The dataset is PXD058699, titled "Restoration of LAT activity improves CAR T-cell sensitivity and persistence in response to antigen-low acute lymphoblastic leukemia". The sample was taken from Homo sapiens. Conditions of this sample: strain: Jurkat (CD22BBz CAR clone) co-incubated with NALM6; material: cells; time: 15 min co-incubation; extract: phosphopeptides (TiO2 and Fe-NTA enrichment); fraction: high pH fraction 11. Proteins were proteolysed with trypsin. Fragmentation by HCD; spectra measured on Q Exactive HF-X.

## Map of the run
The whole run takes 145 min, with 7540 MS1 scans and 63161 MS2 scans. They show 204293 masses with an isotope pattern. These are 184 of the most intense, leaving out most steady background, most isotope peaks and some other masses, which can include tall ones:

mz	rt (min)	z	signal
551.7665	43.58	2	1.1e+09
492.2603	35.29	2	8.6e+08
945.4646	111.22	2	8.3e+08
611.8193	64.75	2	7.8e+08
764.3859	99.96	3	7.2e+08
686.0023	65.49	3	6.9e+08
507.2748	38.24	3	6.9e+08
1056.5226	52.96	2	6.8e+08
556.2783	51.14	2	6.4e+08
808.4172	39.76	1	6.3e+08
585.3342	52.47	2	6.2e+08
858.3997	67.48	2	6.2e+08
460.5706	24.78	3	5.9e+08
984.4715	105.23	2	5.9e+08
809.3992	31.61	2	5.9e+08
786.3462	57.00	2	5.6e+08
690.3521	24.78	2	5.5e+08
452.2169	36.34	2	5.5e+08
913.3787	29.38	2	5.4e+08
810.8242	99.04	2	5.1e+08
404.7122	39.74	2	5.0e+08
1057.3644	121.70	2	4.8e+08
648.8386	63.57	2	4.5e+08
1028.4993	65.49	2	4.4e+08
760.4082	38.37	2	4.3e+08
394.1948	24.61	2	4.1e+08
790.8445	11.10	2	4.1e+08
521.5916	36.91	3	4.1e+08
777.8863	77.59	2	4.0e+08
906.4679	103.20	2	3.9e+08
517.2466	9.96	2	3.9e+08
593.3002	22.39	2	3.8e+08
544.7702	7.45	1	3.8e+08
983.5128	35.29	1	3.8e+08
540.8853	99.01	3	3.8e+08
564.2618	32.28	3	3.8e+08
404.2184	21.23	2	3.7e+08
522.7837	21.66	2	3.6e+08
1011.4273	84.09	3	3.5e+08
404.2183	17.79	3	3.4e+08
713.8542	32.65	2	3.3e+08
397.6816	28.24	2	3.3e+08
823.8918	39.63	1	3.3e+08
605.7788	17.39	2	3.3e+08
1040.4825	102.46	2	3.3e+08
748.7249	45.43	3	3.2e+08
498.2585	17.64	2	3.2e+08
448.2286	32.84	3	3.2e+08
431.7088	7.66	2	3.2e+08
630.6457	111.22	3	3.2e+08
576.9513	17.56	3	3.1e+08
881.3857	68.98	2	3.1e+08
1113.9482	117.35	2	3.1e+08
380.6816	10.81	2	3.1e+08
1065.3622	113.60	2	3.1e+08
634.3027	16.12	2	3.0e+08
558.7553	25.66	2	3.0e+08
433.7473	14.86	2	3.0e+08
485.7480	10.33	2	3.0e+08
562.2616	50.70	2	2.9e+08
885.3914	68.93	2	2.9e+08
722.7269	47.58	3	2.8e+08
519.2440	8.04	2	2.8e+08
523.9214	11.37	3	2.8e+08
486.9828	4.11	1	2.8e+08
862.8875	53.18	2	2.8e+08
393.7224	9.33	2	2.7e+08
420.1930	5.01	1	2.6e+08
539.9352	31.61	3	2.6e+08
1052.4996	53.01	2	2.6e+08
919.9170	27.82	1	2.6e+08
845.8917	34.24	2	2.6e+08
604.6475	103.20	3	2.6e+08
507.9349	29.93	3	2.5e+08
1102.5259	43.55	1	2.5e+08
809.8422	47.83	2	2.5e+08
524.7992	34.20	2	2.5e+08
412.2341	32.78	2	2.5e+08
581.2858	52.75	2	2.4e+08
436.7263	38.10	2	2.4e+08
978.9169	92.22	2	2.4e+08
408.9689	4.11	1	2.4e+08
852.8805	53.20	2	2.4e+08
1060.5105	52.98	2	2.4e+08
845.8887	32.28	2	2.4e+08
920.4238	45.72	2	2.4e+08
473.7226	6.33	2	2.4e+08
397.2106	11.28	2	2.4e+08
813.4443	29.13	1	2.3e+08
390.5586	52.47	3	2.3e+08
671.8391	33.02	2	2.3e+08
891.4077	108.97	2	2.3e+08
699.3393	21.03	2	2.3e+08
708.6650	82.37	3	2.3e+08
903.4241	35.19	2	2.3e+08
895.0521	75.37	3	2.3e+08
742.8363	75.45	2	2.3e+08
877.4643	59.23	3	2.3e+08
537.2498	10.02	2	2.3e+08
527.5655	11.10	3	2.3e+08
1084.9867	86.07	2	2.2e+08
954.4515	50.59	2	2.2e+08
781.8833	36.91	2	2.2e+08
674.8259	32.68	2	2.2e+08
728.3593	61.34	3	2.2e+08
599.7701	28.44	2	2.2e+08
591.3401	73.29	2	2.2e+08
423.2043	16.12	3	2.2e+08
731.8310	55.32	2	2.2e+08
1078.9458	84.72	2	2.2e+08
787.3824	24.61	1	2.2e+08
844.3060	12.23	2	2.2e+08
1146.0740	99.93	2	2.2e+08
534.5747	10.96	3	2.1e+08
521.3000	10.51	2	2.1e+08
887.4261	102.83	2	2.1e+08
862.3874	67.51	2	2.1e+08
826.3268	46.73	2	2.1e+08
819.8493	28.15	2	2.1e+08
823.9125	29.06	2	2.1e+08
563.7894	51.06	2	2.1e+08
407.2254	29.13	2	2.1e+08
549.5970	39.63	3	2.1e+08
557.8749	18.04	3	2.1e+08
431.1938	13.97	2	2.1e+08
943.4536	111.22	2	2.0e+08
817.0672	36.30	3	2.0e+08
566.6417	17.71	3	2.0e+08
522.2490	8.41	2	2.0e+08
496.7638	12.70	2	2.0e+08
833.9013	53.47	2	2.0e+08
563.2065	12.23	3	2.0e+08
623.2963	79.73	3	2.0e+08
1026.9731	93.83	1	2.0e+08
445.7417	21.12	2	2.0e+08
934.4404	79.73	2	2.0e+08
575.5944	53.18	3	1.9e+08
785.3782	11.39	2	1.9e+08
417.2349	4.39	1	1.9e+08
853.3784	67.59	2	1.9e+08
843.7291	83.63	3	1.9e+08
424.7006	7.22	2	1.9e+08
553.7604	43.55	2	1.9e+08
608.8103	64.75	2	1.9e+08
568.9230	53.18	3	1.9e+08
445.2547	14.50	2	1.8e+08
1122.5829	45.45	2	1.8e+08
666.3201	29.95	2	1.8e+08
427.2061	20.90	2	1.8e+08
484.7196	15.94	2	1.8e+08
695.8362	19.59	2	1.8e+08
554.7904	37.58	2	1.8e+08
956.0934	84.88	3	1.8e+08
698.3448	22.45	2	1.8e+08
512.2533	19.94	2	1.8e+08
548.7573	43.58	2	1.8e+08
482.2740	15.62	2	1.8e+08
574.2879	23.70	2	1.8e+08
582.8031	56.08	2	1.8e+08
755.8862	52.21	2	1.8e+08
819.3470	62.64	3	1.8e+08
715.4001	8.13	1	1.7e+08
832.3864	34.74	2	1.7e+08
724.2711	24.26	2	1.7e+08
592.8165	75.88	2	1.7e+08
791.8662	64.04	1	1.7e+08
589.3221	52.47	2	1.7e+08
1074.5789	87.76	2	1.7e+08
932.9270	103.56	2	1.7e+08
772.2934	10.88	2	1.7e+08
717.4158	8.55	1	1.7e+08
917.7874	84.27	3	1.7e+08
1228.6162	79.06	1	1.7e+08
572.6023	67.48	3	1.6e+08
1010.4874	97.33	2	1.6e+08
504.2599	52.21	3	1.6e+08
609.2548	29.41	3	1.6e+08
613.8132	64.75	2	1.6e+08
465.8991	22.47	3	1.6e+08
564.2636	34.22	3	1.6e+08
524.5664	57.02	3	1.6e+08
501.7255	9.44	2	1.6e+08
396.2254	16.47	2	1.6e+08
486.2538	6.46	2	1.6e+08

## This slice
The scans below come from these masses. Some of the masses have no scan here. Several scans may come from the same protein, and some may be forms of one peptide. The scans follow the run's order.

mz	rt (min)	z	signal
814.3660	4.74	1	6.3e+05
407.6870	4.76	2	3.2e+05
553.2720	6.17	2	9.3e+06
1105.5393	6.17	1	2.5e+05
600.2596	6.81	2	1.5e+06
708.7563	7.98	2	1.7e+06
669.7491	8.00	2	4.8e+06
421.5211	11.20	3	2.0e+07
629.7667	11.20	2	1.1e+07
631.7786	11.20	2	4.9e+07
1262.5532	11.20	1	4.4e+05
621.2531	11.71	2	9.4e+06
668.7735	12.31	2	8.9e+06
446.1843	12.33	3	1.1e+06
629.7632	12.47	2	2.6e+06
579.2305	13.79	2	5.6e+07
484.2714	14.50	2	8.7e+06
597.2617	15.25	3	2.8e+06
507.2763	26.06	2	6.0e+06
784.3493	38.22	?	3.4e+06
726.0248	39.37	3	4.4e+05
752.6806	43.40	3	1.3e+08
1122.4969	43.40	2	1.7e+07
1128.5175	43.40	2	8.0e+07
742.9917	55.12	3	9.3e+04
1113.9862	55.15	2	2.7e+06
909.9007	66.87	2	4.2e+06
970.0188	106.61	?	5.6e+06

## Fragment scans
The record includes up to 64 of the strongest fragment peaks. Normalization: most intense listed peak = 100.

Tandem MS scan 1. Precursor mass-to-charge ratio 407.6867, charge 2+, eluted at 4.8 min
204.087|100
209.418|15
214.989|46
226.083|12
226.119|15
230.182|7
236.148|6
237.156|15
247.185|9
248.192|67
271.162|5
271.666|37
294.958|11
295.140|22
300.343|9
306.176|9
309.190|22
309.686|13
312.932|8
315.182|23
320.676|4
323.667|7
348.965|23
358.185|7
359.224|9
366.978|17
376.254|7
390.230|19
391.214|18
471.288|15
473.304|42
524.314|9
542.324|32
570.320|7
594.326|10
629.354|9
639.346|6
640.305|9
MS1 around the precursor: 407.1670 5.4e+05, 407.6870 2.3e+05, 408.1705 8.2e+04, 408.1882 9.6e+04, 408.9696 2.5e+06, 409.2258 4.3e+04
Match: SSS(ph)PQPK(+4) [near certain, 99%]
Source protein: Serine/arginine repetitive matrix protein 2 (SRRM2, Q9UQ35) (or a close relative)
Fragment annotation:
248.192,y2
376.254,y3
473.304,y4
237.156,y4++
640.305,y5
230.182,y2-H2O
359.224,y3-NH3
542.324,y5-H3PO4
271.666,y5-H3PO4++
629.354,y6-H3PO4
315.182,y6-H3PO4++

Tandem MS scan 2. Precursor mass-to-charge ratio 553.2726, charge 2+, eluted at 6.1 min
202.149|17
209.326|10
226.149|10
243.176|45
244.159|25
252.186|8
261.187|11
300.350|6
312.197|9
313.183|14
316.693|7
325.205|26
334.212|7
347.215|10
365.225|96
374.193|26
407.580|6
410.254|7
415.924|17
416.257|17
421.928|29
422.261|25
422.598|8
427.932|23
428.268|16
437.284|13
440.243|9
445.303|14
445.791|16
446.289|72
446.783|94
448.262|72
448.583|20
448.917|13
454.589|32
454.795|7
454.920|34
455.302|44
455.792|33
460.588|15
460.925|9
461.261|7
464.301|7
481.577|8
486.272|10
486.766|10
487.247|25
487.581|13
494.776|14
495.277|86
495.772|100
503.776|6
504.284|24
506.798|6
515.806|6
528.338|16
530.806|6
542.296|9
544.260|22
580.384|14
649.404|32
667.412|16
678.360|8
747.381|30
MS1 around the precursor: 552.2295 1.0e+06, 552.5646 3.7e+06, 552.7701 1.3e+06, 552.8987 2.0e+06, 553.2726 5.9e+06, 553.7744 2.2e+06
Match: QK(+4)S(ph)K(+4)T(ph)PSR(+6) [near certain, 98%]
Source protein: Serine/arginine repetitive matrix protein 2 (SRRM2, Q9UQ35)
Fragment annotation:
365.225,y3
678.360,y5
261.187,b2
347.215,y3-H2O
448.262,y4-H3PO4
580.384,y5-H3PO4
747.381,y6-H3PO4
374.193,y6-H3PO4++
243.176,b2-H2O
244.159,b2-NH3
542.296,b4-H2O
504.284,precursor-H3PO4++
544.260,precursor-H2O++

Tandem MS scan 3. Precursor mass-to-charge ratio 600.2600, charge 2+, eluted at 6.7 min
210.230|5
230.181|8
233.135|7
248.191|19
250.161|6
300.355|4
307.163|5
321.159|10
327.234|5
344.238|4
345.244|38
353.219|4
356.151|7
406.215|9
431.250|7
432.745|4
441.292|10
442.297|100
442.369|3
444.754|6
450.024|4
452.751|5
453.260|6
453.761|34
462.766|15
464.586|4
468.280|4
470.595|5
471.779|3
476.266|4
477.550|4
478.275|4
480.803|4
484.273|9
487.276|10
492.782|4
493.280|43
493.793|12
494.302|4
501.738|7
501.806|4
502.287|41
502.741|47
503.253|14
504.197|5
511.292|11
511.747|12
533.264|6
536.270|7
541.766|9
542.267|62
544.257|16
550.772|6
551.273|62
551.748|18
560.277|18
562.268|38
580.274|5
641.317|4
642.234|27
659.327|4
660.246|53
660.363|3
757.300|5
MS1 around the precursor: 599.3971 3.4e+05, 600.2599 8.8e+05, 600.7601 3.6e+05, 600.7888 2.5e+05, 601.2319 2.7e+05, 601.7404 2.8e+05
Match: SR(+6)SS(ph)SS(ph)PPPK(+4) [toss-up, 40%] or SR(+6)S(ph)SSS(ph)PPPK(+4) [long shot, 30%] or SR(+6)SS(ph)S(ph)SPPPK(+4) [long shot, 10%] or SR(+6)SSS(ph)S(ph)PPPK(+4) [long shot, 5%]
Same sequence; the site is what is uncertain.
Source protein: Serine/arginine repetitive matrix protein 2 (SRRM2, Q9UQ35)
Fragment annotation under the best match:
248.191,y2
345.244,y3
442.297,y4
250.161,b2
504.197,b4
230.181,y2-H2O
327.234,y3-H2O
233.135,b2-NH3
406.215,b4-H3PO4
660.246,b6-H3PO4
757.300,b7-H3PO4
551.273,precursor-H3PO4++

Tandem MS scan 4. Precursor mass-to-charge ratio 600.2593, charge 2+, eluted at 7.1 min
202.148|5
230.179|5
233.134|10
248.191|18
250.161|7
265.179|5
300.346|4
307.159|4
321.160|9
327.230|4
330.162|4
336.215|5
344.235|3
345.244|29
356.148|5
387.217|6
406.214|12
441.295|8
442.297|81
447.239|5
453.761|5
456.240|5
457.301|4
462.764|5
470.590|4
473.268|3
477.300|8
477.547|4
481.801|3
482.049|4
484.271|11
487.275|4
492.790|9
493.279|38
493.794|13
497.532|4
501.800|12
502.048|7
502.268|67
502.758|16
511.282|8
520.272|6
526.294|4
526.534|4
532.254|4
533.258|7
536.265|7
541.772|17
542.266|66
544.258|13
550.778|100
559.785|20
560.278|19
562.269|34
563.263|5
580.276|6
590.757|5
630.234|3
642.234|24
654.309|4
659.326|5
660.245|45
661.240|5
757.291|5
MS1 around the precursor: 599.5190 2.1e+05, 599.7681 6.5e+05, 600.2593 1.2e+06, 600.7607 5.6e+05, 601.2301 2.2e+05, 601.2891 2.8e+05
Match: SR(+6)SS(ph)SS(ph)PPPK(+4) [toss-up, 40%] or SR(+6)S(ph)SSS(ph)PPPK(+4) [long shot, 30%] or SR(+6)SSS(ph)S(ph)PPPK(+4) [long shot, 15%] or SR(+6)SS(ph)S(ph)SPPPK(+4) [long shot, 5%]
Same sequence; the site is what is uncertain.
Source protein: Serine/arginine repetitive matrix protein 2 (SRRM2, Q9UQ35)
Fragment annotation under the best match:
248.191,y2
345.244,y3
442.297,y4
250.161,b2
230.179,y2-H2O
233.134,b2-NH3
406.214,b4-H3PO4
660.245,b6-H3PO4
757.291,b7-H3PO4

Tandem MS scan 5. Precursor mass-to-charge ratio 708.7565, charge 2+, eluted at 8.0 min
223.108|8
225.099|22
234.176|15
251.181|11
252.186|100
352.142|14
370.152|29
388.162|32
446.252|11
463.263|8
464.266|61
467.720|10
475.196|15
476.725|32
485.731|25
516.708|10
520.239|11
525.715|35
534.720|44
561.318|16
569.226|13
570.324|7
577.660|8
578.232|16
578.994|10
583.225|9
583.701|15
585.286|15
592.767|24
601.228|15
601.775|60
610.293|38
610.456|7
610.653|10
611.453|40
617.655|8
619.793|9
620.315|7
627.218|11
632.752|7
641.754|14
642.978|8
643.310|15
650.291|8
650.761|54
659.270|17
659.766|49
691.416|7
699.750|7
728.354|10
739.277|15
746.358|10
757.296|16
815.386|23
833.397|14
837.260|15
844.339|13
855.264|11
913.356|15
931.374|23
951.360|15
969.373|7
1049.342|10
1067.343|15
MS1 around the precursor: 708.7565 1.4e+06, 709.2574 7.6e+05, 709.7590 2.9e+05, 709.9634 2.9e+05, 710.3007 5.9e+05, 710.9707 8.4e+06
Match: YSHSGS(ph)SS(ph)PDTK(+4) [likely, 75%] or YSHSGS(ph)S(ph)SPDTK(+4) [long shot, 10%] or YSHSGSS(ph)S(ph)PDTK(+4) [long shot, 10%]
Same sequence; the site is what is uncertain.
Source protein: Serine/arginine repetitive matrix protein 2 (SRRM2, Q9UQ35)
Fragment annotation under the best match:
252.186,y2
464.266,y4
583.701,y10++
627.218,y11++
388.162,b3
475.196,b4
234.176,y2-H2O
446.252,y4-H2O
620.315,y6-H3PO4
844.339,y8-H3PO4
931.374,y9-H3PO4
534.720,y10-H3PO4++
578.232,y11-H3PO4++
370.152,b3-H2O
601.228,b6-H3PO4
855.264,b8-H3PO4
1067.343,b10-H3PO4
223.108,a2
659.766,precursor-H3PO4++
699.750,precursor-H2O++
225.099,int(SH)

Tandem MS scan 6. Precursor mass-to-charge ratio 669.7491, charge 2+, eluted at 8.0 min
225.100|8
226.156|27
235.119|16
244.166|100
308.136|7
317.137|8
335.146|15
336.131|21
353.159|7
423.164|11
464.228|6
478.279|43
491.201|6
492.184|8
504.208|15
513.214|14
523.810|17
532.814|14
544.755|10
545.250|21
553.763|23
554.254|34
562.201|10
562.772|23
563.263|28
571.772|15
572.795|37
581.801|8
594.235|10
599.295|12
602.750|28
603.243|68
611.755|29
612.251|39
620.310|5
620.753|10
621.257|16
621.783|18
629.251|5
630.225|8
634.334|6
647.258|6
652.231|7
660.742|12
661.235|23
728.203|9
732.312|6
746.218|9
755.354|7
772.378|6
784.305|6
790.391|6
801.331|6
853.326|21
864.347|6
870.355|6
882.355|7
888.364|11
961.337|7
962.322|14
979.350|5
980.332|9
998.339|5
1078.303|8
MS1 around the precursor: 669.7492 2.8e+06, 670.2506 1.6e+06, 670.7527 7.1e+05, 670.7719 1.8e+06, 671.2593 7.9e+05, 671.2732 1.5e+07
Match: QSHSS(ph)SS(ph)PHPK [likely, 75%] or QSHSS(ph)S(ph)SPHPK [long shot, 15%] or QSHS(ph)SSS(ph)PHPK [long shot, 5%]
Same sequence; the site is what is uncertain.
Source protein: Serine/arginine repetitive matrix protein 2 (SRRM2, Q9UQ35)
Fragment annotation under the best match:
244.166,y2
478.279,y4
732.312,y6
562.201,y9++
353.159,b3
226.156,y2-H2O
634.334,y6-H3PO4
801.331,y7-H3PO4
888.364,y8-H3PO4
513.214,y9-H3PO4++
335.146,b3-H2O
336.131,b3-NH3
423.164,b4-NH3
1078.303,b9-NH3
620.753,precursor-H3PO4++
660.742,precursor-H2O++
661.235,precursor-NH3++

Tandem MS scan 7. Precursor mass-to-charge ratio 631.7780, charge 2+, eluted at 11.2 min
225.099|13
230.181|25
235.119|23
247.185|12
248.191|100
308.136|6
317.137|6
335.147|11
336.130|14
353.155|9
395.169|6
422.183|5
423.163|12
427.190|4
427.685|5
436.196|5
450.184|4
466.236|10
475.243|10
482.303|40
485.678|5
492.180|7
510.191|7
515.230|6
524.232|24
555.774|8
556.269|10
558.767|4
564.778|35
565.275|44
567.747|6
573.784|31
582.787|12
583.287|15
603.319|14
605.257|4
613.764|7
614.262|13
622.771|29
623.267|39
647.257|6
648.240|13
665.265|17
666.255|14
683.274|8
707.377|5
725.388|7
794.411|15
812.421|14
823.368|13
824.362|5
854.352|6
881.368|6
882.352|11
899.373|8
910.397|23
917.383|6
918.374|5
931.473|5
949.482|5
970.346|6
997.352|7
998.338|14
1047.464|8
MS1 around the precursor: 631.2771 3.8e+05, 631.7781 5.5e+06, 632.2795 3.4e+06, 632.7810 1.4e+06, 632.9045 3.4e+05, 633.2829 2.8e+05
Match: QSHSSSS(ph)PHPK(+4) [very likely, 90%] or QSHSSS(ph)SPHPK(+4) [long shot, 5%]
Same sequence; the site is what is uncertain.
Source protein: Serine/arginine repetitive matrix protein 2 (SRRM2, Q9UQ35)
Fragment annotation under the best match:
248.191,y2
482.303,y4
823.368,y7
910.397,y8
1047.464,y9
524.232,y9++
567.747,y10++
353.155,b3
230.181,y2-H2O
725.388,y7-H3PO4
812.421,y8-H3PO4
949.482,y9-H3PO4
475.243,y9-H3PO4++
515.230,y9-H2O++
335.147,b3-H2O
336.130,b3-NH3
422.183,b4-H2O
423.163,b4-NH3
510.191,b5-NH3
683.274,b7-H3PO4
917.383,b9-H3PO4
997.352,b9-H2O
998.338,b9-NH3
582.787,precursor-H3PO4++
622.771,precursor-H2O++
623.267,precursor-NH3++
225.099,int(SH)
235.119,int(PH)
583.287,precursor-H3PO4++ M+1

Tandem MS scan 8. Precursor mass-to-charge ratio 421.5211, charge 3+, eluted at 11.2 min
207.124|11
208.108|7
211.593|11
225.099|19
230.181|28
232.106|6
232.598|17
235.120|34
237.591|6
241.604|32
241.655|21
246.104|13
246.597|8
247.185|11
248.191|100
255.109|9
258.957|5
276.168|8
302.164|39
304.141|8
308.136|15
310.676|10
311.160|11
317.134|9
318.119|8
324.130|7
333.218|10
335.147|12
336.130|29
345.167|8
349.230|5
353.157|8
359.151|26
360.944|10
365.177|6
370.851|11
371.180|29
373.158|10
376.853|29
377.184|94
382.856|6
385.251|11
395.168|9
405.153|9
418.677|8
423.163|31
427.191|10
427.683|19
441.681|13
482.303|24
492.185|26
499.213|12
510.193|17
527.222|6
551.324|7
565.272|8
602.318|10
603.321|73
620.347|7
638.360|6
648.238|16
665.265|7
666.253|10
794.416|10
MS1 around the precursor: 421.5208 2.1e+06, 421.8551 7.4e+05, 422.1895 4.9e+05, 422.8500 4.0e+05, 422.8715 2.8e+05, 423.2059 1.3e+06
Same neutral mass as scan 7, in a different charge state and at about the same time. Recurring here: scan 7's b3, y2 and y4.
Match: QSHSSSS(ph)PHPK(+4) [very likely, 95%]
Source protein: Serine/arginine repetitive matrix protein 2 (SRRM2, Q9UQ35)
Fragment annotation:
248.191,y2
385.251,y3
482.303,y4
241.655,y4++
353.157,b3
527.222,b5
230.181,y2-H2O
551.324,y5-H3PO4
276.168,y5-H3PO4++
638.360,y6-H3PO4
335.147,b3-H2O
336.130,b3-NH3
423.163,b4-NH3
211.593,b4-H2O++
510.193,b5-NH3
255.109,b5-H2O++

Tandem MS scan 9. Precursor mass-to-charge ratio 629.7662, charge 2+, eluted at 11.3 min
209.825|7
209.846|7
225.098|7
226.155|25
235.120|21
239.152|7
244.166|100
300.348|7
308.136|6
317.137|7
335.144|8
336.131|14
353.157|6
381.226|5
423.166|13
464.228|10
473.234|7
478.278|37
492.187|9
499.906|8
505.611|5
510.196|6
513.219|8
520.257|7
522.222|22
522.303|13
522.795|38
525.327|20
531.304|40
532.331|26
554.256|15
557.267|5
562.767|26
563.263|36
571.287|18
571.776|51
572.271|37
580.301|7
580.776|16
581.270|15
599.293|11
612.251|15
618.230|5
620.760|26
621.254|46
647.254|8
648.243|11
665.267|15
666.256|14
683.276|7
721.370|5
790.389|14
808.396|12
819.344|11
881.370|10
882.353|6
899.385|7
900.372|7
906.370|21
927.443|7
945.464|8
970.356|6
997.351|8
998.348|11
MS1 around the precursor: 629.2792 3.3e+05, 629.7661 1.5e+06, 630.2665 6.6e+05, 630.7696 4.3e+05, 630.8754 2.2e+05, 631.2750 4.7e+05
Against scan 7, the neutral mass is about 4.02 Da lighter. Recurring here: that scan's b3. Moved by the same mass, divided by the ion's charge: that scan's y2 to 244.166, y4 to 478.278, y7 to 819.344, y8 to 906.370, y9++ to 522.222.
Match: QSHSSSS(ph)PHPK [likely, 80%] or QSHSSS(ph)SPHPK [long shot, 15%]
Same sequence; the site is what is uncertain.
Source protein: Serine/arginine repetitive matrix protein 2 (SRRM2, Q9UQ35)
Fragment annotation under the best match:
244.166,y2
381.226,y3
478.278,y4
819.344,y7
906.370,y8
522.222,y9++
353.157,b3
226.155,y2-H2O
721.370,y7-H3PO4
808.396,y8-H3PO4
945.464,y9-H3PO4
473.234,y9-H3PO4++
513.219,y9-H2O++
335.144,b3-H2O
336.131,b3-NH3
423.166,b4-NH3
510.196,b5-NH3
683.276,b7-H3PO4
997.351,b9-H2O
998.348,b9-NH3
580.776,precursor-H3PO4++
620.760,precursor-H2O++
621.254,precursor-NH3++

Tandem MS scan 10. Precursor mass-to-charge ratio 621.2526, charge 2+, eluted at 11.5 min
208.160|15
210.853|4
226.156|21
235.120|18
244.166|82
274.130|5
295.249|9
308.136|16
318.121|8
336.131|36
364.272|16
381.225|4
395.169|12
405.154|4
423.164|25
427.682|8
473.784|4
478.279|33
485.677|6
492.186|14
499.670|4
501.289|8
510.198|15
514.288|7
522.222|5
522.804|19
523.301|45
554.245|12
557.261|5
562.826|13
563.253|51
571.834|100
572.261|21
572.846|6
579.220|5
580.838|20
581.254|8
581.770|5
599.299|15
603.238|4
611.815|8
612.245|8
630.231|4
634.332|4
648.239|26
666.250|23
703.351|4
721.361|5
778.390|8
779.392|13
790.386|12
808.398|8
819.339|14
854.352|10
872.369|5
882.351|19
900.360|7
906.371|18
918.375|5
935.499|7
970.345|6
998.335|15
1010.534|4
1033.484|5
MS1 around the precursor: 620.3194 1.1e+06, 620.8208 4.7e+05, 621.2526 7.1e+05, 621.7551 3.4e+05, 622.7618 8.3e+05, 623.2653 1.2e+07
Match: (pyro)-QSHSSSS(ph)PHPK [likely, 80%] or (pyro)-QSHSSS(ph)SPHPK [long shot, 15%]
Same sequence; the site is what is uncertain.
Source protein: Serine/arginine repetitive matrix protein 2 (SRRM2, Q9UQ35)
Fragment annotation under the best match:
244.166,y2
381.225,y3
478.279,y4
819.339,y7
906.371,y8
522.222,y9++
336.131,b3
423.164,b4
510.198,b5
998.335,b9
499.670,b9++
226.156,y2-H2O
634.332,y6-H3PO4
721.361,y7-H3PO4
808.398,y8-H3PO4
318.121,b3-H2O
405.154,b4-H2O
492.186,b5-H2O
579.220,b6-H2O
666.250,b7-H3PO4
900.360,b9-H3PO4
308.136,a3
395.169,a4
970.345,a9
572.261,precursor-H3PO4++
612.245,precursor-H2O++

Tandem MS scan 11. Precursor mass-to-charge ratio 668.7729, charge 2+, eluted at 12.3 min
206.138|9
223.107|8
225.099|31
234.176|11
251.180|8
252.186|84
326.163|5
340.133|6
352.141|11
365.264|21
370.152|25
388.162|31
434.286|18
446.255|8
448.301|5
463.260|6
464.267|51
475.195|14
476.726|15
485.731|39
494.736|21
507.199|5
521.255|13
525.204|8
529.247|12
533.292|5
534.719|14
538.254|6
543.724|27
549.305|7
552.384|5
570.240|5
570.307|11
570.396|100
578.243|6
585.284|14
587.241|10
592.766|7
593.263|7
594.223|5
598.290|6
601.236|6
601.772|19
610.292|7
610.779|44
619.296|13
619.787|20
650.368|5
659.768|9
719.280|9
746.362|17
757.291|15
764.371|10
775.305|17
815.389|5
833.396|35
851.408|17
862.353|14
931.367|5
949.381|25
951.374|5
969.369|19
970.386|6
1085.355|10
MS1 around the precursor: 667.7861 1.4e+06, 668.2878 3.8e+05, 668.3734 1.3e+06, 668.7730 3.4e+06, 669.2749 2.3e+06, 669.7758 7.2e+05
Match: YSHSGSSS(ph)PDTK(+4) [very likely, 90%] or YSHSGSS(ph)SPDTK(+4) [long shot, 5%]
Same sequence; the site is what is uncertain.
Source protein: Serine/arginine repetitive matrix protein 2 (SRRM2, Q9UQ35)
Fragment annotation under the best match:
252.186,y2
464.267,y4
862.353,y8
949.381,y9
543.724,y10++
587.241,y11++
388.162,b3
475.195,b4
1085.355,b10
234.176,y2-H2O
446.255,y4-H2O
533.292,y5-H3PO4
764.371,y8-H3PO4
851.408,y9-H3PO4
931.367,y9-H2O
494.736,y10-H3PO4++
534.719,y10-H2O++
538.254,y11-H3PO4++
370.152,b3-H2O
601.236,b6-H2O
775.305,b8-H3PO4
223.107,a2
619.787,precursor-H3PO4++
659.768,precursor-H2O++
225.099,int(SH)

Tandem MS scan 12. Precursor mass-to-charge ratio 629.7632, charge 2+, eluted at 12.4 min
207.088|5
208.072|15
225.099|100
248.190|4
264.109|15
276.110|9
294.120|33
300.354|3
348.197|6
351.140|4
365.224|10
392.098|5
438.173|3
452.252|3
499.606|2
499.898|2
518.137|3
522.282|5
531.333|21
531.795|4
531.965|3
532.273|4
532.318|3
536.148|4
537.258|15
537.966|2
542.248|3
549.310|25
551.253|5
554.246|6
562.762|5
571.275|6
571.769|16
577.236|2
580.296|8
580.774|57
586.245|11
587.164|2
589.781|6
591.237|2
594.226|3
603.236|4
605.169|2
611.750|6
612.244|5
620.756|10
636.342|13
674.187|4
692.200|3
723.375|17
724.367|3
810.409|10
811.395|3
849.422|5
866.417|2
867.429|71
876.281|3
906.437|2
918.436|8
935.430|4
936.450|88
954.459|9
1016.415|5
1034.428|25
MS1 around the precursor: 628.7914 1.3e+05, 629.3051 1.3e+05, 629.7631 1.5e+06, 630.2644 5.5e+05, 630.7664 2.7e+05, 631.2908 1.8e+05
Match: SHS(ph)GSSSPSPSR(+6) [near certain, 99%]
Source protein: Serine/arginine repetitive matrix protein 2 (SRRM2, Q9UQ35)
Fragment annotation:
365.224,y3
452.252,y4
549.310,y5
636.342,y6
723.375,y7
810.409,y8
867.429,y9
1034.428,y10
586.245,y11++
225.099,b2
392.098,b3
536.148,b5
348.197,y3-NH3
849.422,y9-H2O
936.450,y10-H3PO4
1016.415,y10-H2O
537.258,y11-H3PO4++
577.236,y11-H2O++
207.088,b2-H2O
294.120,b3-H3PO4
351.140,b4-H3PO4
438.173,b5-H3PO4
518.137,b5-H2O
605.169,b6-H2O
612.244,b7-H3PO4
692.200,b7-H2O
580.774,precursor-H3PO4++
620.756,precursor-H2O++

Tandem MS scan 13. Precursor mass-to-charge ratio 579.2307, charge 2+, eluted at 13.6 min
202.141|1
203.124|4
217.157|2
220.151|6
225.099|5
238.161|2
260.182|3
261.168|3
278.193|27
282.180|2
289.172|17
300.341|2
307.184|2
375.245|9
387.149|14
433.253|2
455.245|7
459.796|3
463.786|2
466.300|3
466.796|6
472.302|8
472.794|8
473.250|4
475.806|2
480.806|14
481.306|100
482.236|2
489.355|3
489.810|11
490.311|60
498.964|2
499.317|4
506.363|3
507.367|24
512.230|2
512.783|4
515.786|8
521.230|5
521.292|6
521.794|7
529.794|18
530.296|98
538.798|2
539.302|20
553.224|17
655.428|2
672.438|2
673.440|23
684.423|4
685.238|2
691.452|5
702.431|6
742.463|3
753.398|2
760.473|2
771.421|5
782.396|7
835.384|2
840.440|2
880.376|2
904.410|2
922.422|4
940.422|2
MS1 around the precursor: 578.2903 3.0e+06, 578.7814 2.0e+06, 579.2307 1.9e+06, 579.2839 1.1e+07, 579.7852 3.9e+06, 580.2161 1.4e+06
Match: HSC(cam)S(ph)GSSPPR(+6) [long shot, 25%] or HSC(cam)SGSS(ph)PPR(+6) [long shot, 20%] or HSC(cam)SGS(ph)SPPR(+6) [long shot, 15%]
Same sequence; the site is what is uncertain.
Source protein: Serine/arginine repetitive matrix protein 2 (SRRM2, Q9UQ35), if the peptide is right
Fragment annotation under the best match:
278.193,y2
375.245,y3
225.099,b2
260.182,y2-H2O
261.168,y2-NH3
835.384,y8-H3PO4
922.422,y9-H3PO4
685.238,b7-H3PO4

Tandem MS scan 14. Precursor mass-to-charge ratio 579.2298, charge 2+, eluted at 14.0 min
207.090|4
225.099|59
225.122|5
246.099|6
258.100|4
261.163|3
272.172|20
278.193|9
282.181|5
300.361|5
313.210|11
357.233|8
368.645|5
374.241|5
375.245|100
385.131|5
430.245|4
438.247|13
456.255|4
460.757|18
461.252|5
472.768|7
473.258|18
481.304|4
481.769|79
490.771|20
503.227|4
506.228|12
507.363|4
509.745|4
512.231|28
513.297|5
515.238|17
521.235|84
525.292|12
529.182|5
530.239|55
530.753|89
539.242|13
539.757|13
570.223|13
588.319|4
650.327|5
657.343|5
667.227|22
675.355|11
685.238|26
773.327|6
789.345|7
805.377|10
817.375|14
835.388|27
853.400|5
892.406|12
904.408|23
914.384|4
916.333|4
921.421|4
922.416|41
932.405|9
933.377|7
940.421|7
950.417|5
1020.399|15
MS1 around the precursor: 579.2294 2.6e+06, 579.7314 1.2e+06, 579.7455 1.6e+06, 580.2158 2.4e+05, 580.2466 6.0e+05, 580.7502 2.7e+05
Match: HSC(cam)SGSS(ph)PPR(+6) [likely, 80%] or HSC(cam)SGS(ph)SPPR(+6) [long shot, 15%]
Same sequence; the site is what is uncertain.
Source protein: Serine/arginine repetitive matrix protein 2 (SRRM2, Q9UQ35)
Fragment annotation under the best match:
278.193,y2
375.245,y3
773.327,y7
1020.399,y9
225.099,b2
385.131,b3
529.182,b5
261.163,y2-NH3
357.233,y3-H2O
588.319,y6-H3PO4
675.355,y7-H3PO4
835.388,y8-H3PO4
916.333,y8-NH3
922.416,y9-H3PO4
207.090,b2-H2O
685.238,b7-H3PO4
530.239,precursor-H3PO4++
570.223,precursor-H2O++

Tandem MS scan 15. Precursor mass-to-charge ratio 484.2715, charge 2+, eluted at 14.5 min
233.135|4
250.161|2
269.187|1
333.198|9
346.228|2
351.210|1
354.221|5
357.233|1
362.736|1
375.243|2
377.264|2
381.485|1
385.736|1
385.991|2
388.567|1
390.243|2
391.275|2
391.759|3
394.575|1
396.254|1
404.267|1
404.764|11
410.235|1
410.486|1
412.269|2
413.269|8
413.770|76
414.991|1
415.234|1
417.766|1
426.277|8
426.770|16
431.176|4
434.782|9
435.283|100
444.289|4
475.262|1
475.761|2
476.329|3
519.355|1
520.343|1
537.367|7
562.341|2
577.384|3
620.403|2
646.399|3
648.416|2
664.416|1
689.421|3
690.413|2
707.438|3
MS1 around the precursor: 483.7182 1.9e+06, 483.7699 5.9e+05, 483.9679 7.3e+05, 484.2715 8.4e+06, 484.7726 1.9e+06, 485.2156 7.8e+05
Match: SR(+6)T(ph)PPR(+6)R(+6) [likely, 70%]
Source protein: Serine/arginine repetitive matrix protein 2 (SRRM2, Q9UQ35) (or a close relative), if the peptide is right
Fragment annotation:
537.367,y4
269.187,y4++
250.161,b2
431.176,b3
519.355,y4-H2O
520.343,y4-NH3
620.403,y5-H3PO4
391.759,y6-H3PO4++
233.135,b2-NH3
333.198,b3-H3PO4
689.421,b6-H3PO4
435.283,precursor-H3PO4++
475.262,precursor-H2O++
475.761,precursor-NH3++
357.233,int(PPR(+6))

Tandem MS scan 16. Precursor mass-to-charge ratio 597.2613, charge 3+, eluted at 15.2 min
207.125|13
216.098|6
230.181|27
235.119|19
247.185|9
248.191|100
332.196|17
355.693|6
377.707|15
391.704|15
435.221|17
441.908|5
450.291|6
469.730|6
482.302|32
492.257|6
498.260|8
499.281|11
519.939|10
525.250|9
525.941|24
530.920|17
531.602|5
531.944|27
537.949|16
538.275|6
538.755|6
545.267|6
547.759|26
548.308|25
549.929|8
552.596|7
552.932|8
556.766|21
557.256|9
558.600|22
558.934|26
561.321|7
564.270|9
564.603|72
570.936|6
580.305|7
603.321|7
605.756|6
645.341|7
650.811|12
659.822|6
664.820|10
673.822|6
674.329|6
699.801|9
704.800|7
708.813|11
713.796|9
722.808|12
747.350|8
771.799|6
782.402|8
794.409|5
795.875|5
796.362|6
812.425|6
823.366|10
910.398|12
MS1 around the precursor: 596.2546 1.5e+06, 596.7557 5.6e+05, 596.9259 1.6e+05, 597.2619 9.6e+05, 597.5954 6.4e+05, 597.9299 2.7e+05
Match: TPSR(+6)QS(ph)HSSSS(ph)PHPK(+4) [toss-up, 50%] or TPS(ph)R(+6)QSHSSSS(ph)PHPK(+4) [long shot, 25%] or TPSR(+6)QS(ph)HSSS(ph)SPHPK(+4) [long shot, 5%] or TPSR(+6)QS(ph)HSS(ph)SSPHPK(+4) [long shot, 5%]
Same sequence; the site is what is uncertain.
Source protein: Serine/arginine repetitive matrix protein 2 (SRRM2, Q9UQ35)
Fragment annotation under the best match:
248.191,y2
482.302,y4
823.366,y7
910.398,y8
771.799,b13++
230.181,y2-H2O
812.425,y8-H3PO4
747.350,y13-H3PO4++
795.875,y14-H3PO4++
645.341,b6-H3PO4
782.402,b7-H3PO4
391.704,b7-H3PO4++
435.221,b8-H3PO4++
605.756,b11-H3PO4++
722.808,b13-H3PO4++
564.603,precursor-H3PO4+++

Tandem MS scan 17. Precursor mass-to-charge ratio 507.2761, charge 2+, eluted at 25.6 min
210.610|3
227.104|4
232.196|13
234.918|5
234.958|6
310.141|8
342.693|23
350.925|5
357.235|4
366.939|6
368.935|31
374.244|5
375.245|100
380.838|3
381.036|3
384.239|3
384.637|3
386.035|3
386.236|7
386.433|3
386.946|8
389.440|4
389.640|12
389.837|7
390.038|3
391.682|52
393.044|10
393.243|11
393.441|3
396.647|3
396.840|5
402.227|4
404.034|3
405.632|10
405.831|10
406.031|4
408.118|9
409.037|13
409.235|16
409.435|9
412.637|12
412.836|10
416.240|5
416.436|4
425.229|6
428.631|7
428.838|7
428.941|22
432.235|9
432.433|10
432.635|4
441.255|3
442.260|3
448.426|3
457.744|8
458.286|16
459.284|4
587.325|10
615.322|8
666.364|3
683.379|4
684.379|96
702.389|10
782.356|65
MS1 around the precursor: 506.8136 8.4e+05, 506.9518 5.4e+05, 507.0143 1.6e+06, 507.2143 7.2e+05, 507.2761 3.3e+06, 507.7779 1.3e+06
Match: VK(+4)PET(ph)PPR(+6) [near certain, 99%]
Source protein: Serine/arginine repetitive matrix protein 2 (SRRM2, Q9UQ35)
Fragment annotation:
375.245,y3
782.356,y6
391.682,y6++
457.744,y7++
232.196,b2
357.235,y3-H2O
587.325,y5-H3PO4
684.379,y6-H3PO4
342.693,y6-H3PO4++
227.104,int(PE)
408.118,int(PET(ph))

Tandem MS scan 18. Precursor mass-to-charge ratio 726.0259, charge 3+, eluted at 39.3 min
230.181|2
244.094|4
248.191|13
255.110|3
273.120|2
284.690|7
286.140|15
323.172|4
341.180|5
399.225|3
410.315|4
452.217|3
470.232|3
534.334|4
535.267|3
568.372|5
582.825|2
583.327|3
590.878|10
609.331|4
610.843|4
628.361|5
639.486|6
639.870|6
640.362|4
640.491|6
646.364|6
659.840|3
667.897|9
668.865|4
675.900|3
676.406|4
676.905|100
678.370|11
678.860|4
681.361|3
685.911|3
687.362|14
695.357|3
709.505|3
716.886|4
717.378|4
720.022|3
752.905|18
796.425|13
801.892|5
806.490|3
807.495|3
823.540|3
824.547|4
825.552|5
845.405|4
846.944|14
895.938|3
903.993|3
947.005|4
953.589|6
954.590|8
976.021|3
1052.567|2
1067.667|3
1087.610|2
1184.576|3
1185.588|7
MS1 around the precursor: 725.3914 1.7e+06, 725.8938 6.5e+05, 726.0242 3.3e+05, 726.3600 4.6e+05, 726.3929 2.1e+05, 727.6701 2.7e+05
Match: QGSITSPQANEQSVT(ph)PQR(+6)R(+6) [likely, 65%] or QGSITSPQANEQS(ph)VTPQR(+6)R(+6) [long shot, 25%]
Same sequence; the site is what is uncertain.
Source protein: Serine/arginine repetitive matrix protein 2 (SRRM2, Q9UQ35)
Fragment annotation under the best match:
568.372,y4
284.690,y4++
801.892,y13++
845.405,y14++
895.938,y15++
273.120,b3
752.905,y13-H3PO4++
796.425,y14-H3PO4++
846.944,y15-H3PO4++
947.005,y17-H3PO4++
255.110,b3-H2O
470.232,b5-NH3
720.022,precursor-H2O+++

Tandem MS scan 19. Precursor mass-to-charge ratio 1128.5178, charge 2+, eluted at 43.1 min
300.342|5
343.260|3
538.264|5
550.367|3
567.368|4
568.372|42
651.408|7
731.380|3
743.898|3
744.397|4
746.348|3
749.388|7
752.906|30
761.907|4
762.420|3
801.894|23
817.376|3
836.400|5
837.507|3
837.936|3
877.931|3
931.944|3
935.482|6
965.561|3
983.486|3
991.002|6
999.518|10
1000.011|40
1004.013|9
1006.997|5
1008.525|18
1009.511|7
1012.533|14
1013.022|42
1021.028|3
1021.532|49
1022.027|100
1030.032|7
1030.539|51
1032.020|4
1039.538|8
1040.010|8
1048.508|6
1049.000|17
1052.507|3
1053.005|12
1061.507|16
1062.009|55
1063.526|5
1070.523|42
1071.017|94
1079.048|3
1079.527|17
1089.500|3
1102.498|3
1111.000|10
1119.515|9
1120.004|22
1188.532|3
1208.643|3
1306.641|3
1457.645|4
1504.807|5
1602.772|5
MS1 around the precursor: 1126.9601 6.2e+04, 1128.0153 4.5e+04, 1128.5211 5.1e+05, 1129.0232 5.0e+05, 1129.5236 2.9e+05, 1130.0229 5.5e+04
Match: QGSITS(ph)PQANEQSVT(ph)PQR(+6)R(+6) [likely, 75%] or QGS(ph)ITSPQANEQSVT(ph)PQR(+6)R(+6) [long shot, 15%]
Same sequence; the site is what is uncertain.
Source protein: Serine/arginine repetitive matrix protein 2 (SRRM2, Q9UQ35)
Fragment annotation under the best match:
343.260,y2
568.372,y4
749.388,y5
935.482,y7
1063.526,y8
1306.641,y10
1602.772,y13
801.894,y13++
651.408,y5-H3PO4
731.380,y5-H2O
837.507,y7-H3PO4
965.561,y8-H3PO4
1208.643,y10-H3PO4
1504.807,y13-H3PO4
752.906,y13-H3PO4++
836.400,y14-H3PO4++
1079.527,precursor-H3PO4++
1119.515,precursor-H2O++
1120.004,precursor-NH3++

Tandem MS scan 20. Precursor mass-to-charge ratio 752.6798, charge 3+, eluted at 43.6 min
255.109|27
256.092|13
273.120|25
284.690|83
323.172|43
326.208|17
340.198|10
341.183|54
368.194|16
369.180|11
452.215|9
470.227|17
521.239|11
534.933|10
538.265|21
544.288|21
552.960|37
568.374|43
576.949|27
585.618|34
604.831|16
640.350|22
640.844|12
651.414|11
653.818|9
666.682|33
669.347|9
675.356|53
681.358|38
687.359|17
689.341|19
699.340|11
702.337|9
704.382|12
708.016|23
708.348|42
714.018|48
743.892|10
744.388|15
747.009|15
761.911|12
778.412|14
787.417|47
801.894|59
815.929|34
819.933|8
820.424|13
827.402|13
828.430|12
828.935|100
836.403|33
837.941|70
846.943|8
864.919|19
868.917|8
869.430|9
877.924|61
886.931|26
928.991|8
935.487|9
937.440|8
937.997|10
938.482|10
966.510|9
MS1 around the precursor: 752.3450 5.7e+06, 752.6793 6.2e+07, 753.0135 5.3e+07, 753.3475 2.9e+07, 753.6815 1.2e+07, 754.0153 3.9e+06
Match: QGSITS(ph)PQANEQSVT(ph)PQR(+6)R(+6) [very likely, 95%] or QGSITS(ph)PQANEQS(ph)VTPQR(+6)R(+6) [long shot, 5%]
Same sequence; the site is what is uncertain.
Source protein: Serine/arginine repetitive matrix protein 2 (SRRM2, Q9UQ35)
Fragment annotation under the best match:
568.374,y4
284.690,y4++
935.487,y7
653.818,y10++
689.341,y11++
801.894,y13++
273.120,b3
651.414,y5-H3PO4
326.208,y5-H3PO4++
604.831,y10-H3PO4++
640.350,y11-H3PO4++
704.382,y12-H3PO4++
836.403,y14-H3PO4++
886.931,y15-H3PO4++
255.109,b3-H2O
256.092,b3-NH3
368.194,b4-H2O
369.180,b4-NH3
470.227,b5-NH3
747.009,precursor-NH3+++

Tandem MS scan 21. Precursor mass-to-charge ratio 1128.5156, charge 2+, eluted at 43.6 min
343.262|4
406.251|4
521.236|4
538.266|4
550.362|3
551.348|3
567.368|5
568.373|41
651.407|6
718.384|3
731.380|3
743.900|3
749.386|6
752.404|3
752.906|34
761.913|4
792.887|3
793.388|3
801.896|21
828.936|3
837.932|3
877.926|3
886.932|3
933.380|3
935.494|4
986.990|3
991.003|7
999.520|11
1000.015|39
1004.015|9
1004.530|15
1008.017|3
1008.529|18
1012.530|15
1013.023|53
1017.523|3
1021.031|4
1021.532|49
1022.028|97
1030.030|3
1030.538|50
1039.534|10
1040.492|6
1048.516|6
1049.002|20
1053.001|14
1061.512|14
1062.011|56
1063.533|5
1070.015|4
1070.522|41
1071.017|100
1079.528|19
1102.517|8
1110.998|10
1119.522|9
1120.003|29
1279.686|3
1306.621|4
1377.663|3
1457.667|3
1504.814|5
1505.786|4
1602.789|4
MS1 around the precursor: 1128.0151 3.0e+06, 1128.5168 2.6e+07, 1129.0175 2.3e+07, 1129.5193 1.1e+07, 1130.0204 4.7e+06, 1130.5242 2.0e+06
The same neutral mass as scan 20, in a different charge state and at about the same time. The peaks in common include that scan's y4, y7 and y13++.
Match: QGSITS(ph)PQANEQSVT(ph)PQR(+6)R(+6) [very likely, 90%] or QGS(ph)ITSPQANEQSVT(ph)PQR(+6)R(+6) [long shot, 5%] or QGSIT(ph)SPQANEQSVT(ph)PQR(+6)R(+6) [long shot, 5%]
Same sequence; the site is what is uncertain.
Source protein: Serine/arginine repetitive matrix protein 2 (SRRM2, Q9UQ35)
Fragment annotation under the best match:
343.262,y2
568.373,y4
749.386,y5
935.494,y7
1063.533,y8
1306.621,y10
1377.663,y11
1602.789,y13
801.896,y13++
550.362,y4-H2O
551.348,y4-NH3
651.407,y5-H3PO4
731.380,y5-H2O
1279.686,y11-H3PO4
1504.814,y13-H3PO4
752.906,y13-H3PO4++
792.887,y13-H2O++
793.388,y13-NH3++
886.932,y15-H3PO4++
986.990,y17-H3PO4++
933.380,b9-NH3
1079.528,precursor-H3PO4++
1119.522,precursor-H2O++
1120.003,precursor-NH3++

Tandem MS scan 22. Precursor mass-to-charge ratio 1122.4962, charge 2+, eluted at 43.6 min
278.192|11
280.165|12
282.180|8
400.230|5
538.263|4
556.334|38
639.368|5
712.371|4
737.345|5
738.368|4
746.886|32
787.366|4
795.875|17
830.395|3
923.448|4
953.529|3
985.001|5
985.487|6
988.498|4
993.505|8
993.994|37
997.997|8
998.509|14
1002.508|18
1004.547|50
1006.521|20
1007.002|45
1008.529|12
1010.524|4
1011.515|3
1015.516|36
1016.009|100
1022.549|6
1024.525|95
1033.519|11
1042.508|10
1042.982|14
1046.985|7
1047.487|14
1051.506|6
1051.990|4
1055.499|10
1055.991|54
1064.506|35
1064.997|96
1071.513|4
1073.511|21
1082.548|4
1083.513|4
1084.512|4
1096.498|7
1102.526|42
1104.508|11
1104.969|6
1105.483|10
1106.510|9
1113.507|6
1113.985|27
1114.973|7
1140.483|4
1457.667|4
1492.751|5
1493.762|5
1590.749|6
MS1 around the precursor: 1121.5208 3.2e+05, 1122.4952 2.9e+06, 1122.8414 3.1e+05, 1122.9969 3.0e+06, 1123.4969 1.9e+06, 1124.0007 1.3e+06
Relative to scan 21, the neutral mass is about 12.04 Da lighter. Moved by the same mass: that scan's y4 to 556.334, y5 to 737.345, y7 to 923.448, y8 to 1051.506, y13 to 1590.749.
Match: QGSITS(ph)PQANEQSVT(ph)PQRR [toss-up, 60%] or QGS(ph)ITSPQANEQSVT(ph)PQRR [long shot, 25%]
Same sequence; the site is what is uncertain.
Source protein: Serine/arginine repetitive matrix protein 2 (SRRM2, Q9UQ35)
Fragment annotation under the best match:
556.334,y4
737.345,y5
923.448,y7
1051.506,y8
1590.749,y13
795.875,y13++
639.368,y5-H3PO4
953.529,y8-H3PO4
746.886,y13-H3PO4++
787.366,y13-NH3++
1073.511,precursor-H3PO4++
1113.985,precursor-NH3++

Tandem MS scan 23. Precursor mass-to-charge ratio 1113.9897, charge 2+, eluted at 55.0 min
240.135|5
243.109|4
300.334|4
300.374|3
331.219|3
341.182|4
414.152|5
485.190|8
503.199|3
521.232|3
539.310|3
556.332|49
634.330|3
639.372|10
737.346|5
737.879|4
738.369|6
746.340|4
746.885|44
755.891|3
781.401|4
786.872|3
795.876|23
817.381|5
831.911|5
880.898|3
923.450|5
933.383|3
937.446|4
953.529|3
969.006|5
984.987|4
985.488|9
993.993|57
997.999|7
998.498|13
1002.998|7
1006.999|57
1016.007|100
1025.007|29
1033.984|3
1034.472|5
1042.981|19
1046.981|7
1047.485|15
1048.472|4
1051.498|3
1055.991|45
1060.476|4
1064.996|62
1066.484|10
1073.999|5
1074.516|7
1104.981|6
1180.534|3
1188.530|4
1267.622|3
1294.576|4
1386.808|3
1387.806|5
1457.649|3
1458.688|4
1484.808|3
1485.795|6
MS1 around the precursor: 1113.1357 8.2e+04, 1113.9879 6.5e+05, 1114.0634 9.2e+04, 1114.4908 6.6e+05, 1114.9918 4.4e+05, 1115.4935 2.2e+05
Match: (pyro)-QGSITS(ph)PQANEQSVT(ph)PQRR [very likely, 90%]
Source protein: Serine/arginine repetitive matrix protein 2 (SRRM2, Q9UQ35)
Fragment annotation:
331.219,y2
556.332,y4
737.346,y5
923.450,y7
1051.498,y8
1180.534,y9
1294.576,y10
795.876,y13++
933.383,b9
539.310,y4-NH3
639.372,y5-H3PO4
953.529,y8-H3PO4
1034.472,y8-NH3
634.330,y11-H3PO4++
746.885,y13-H3PO4++
786.872,y13-H2O++
880.898,y15-H3PO4++
937.446,y16-H3PO4++
1064.996,precursor-H3PO4++
1104.981,precursor-H2O++

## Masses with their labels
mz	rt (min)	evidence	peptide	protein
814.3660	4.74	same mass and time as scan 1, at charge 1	SSS(ph)PQPK(+4)	SRRM2 (or a close relative)
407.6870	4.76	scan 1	SSS(ph)PQPK(+4)	SRRM2 (or a close relative)
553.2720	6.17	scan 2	QK(+4)S(ph)K(+4)T(ph)PSR(+6)	SRRM2
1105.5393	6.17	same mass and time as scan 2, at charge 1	QK(+4)S(ph)K(+4)T(ph)PSR(+6)	SRRM2
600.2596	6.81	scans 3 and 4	SR(+6)SS(ph)SS(ph)PPPK(+4) (site uncertain)	SRRM2
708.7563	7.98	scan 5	YSHSGS(ph)SS(ph)PDTK(+4) (site uncertain)	SRRM2
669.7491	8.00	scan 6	QSHSS(ph)SS(ph)PHPK (site uncertain)	SRRM2
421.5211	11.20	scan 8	QSHSSSS(ph)PHPK(+4)	SRRM2
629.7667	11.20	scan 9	QSHSSSS(ph)PHPK (site uncertain)	SRRM2
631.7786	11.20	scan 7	QSHSSSS(ph)PHPK(+4) (site uncertain)	SRRM2
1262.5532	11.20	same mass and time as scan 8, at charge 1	QSHSSSS(ph)PHPK(+4)	SRRM2
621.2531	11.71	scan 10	(pyro)-QSHSSSS(ph)PHPK (site uncertain)	SRRM2
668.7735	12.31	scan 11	YSHSGSSS(ph)PDTK(+4) (site uncertain)	SRRM2
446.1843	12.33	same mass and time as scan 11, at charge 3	YSHSGSSS(ph)PDTK(+4) (site uncertain)	SRRM2
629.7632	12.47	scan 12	SHS(ph)GSSSPSPSR(+6)	SRRM2
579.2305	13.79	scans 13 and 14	HSC(cam)SGSS(ph)PPR(+6) (site uncertain)	SRRM2
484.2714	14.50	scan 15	SR(+6)T(ph)PPR(+6)R(+6) (uncertain)	SRRM2 (or a close relative), if the peptide is right
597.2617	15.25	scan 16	TPSR(+6)QS(ph)HSSSS(ph)PHPK(+4) (site uncertain)	SRRM2
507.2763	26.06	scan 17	VK(+4)PET(ph)PPR(+6)	SRRM2
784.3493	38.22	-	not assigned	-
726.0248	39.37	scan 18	QGSITSPQANEQSVT(ph)PQR(+6)R(+6) (site uncertain)	SRRM2
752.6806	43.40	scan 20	QGSITS(ph)PQANEQSVT(ph)PQR(+6)R(+6) (site uncertain)	SRRM2
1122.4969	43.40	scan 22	QGSITS(ph)PQANEQSVT(ph)PQRR (site uncertain)	SRRM2
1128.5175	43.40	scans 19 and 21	QGSITS(ph)PQANEQSVT(ph)PQR(+6)R(+6) (site uncertain)	SRRM2
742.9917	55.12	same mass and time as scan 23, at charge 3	(pyro)-QGSITS(ph)PQANEQSVT(ph)PQRR	SRRM2
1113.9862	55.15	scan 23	(pyro)-QGSITS(ph)PQANEQSVT(ph)PQRR	SRRM2
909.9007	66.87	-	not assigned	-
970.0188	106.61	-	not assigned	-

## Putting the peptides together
- Scans 1, 2, 3, 4, 5, 6, 7, 8, 9, 10, 11, 12, 14, 16, 17, 18, 19, 20, 21, 22 and 23: 10 peptides of Serine/arginine repetitive matrix protein 2 (SRRM2, Q9UQ35). These scans cover residues 815-843, 852-870, 889-898, 912-918, 929-940 and 967-986 of its 2752 residues. 1 of the peptides could also come from a close relative. Scans 13 and 15 may belong here too.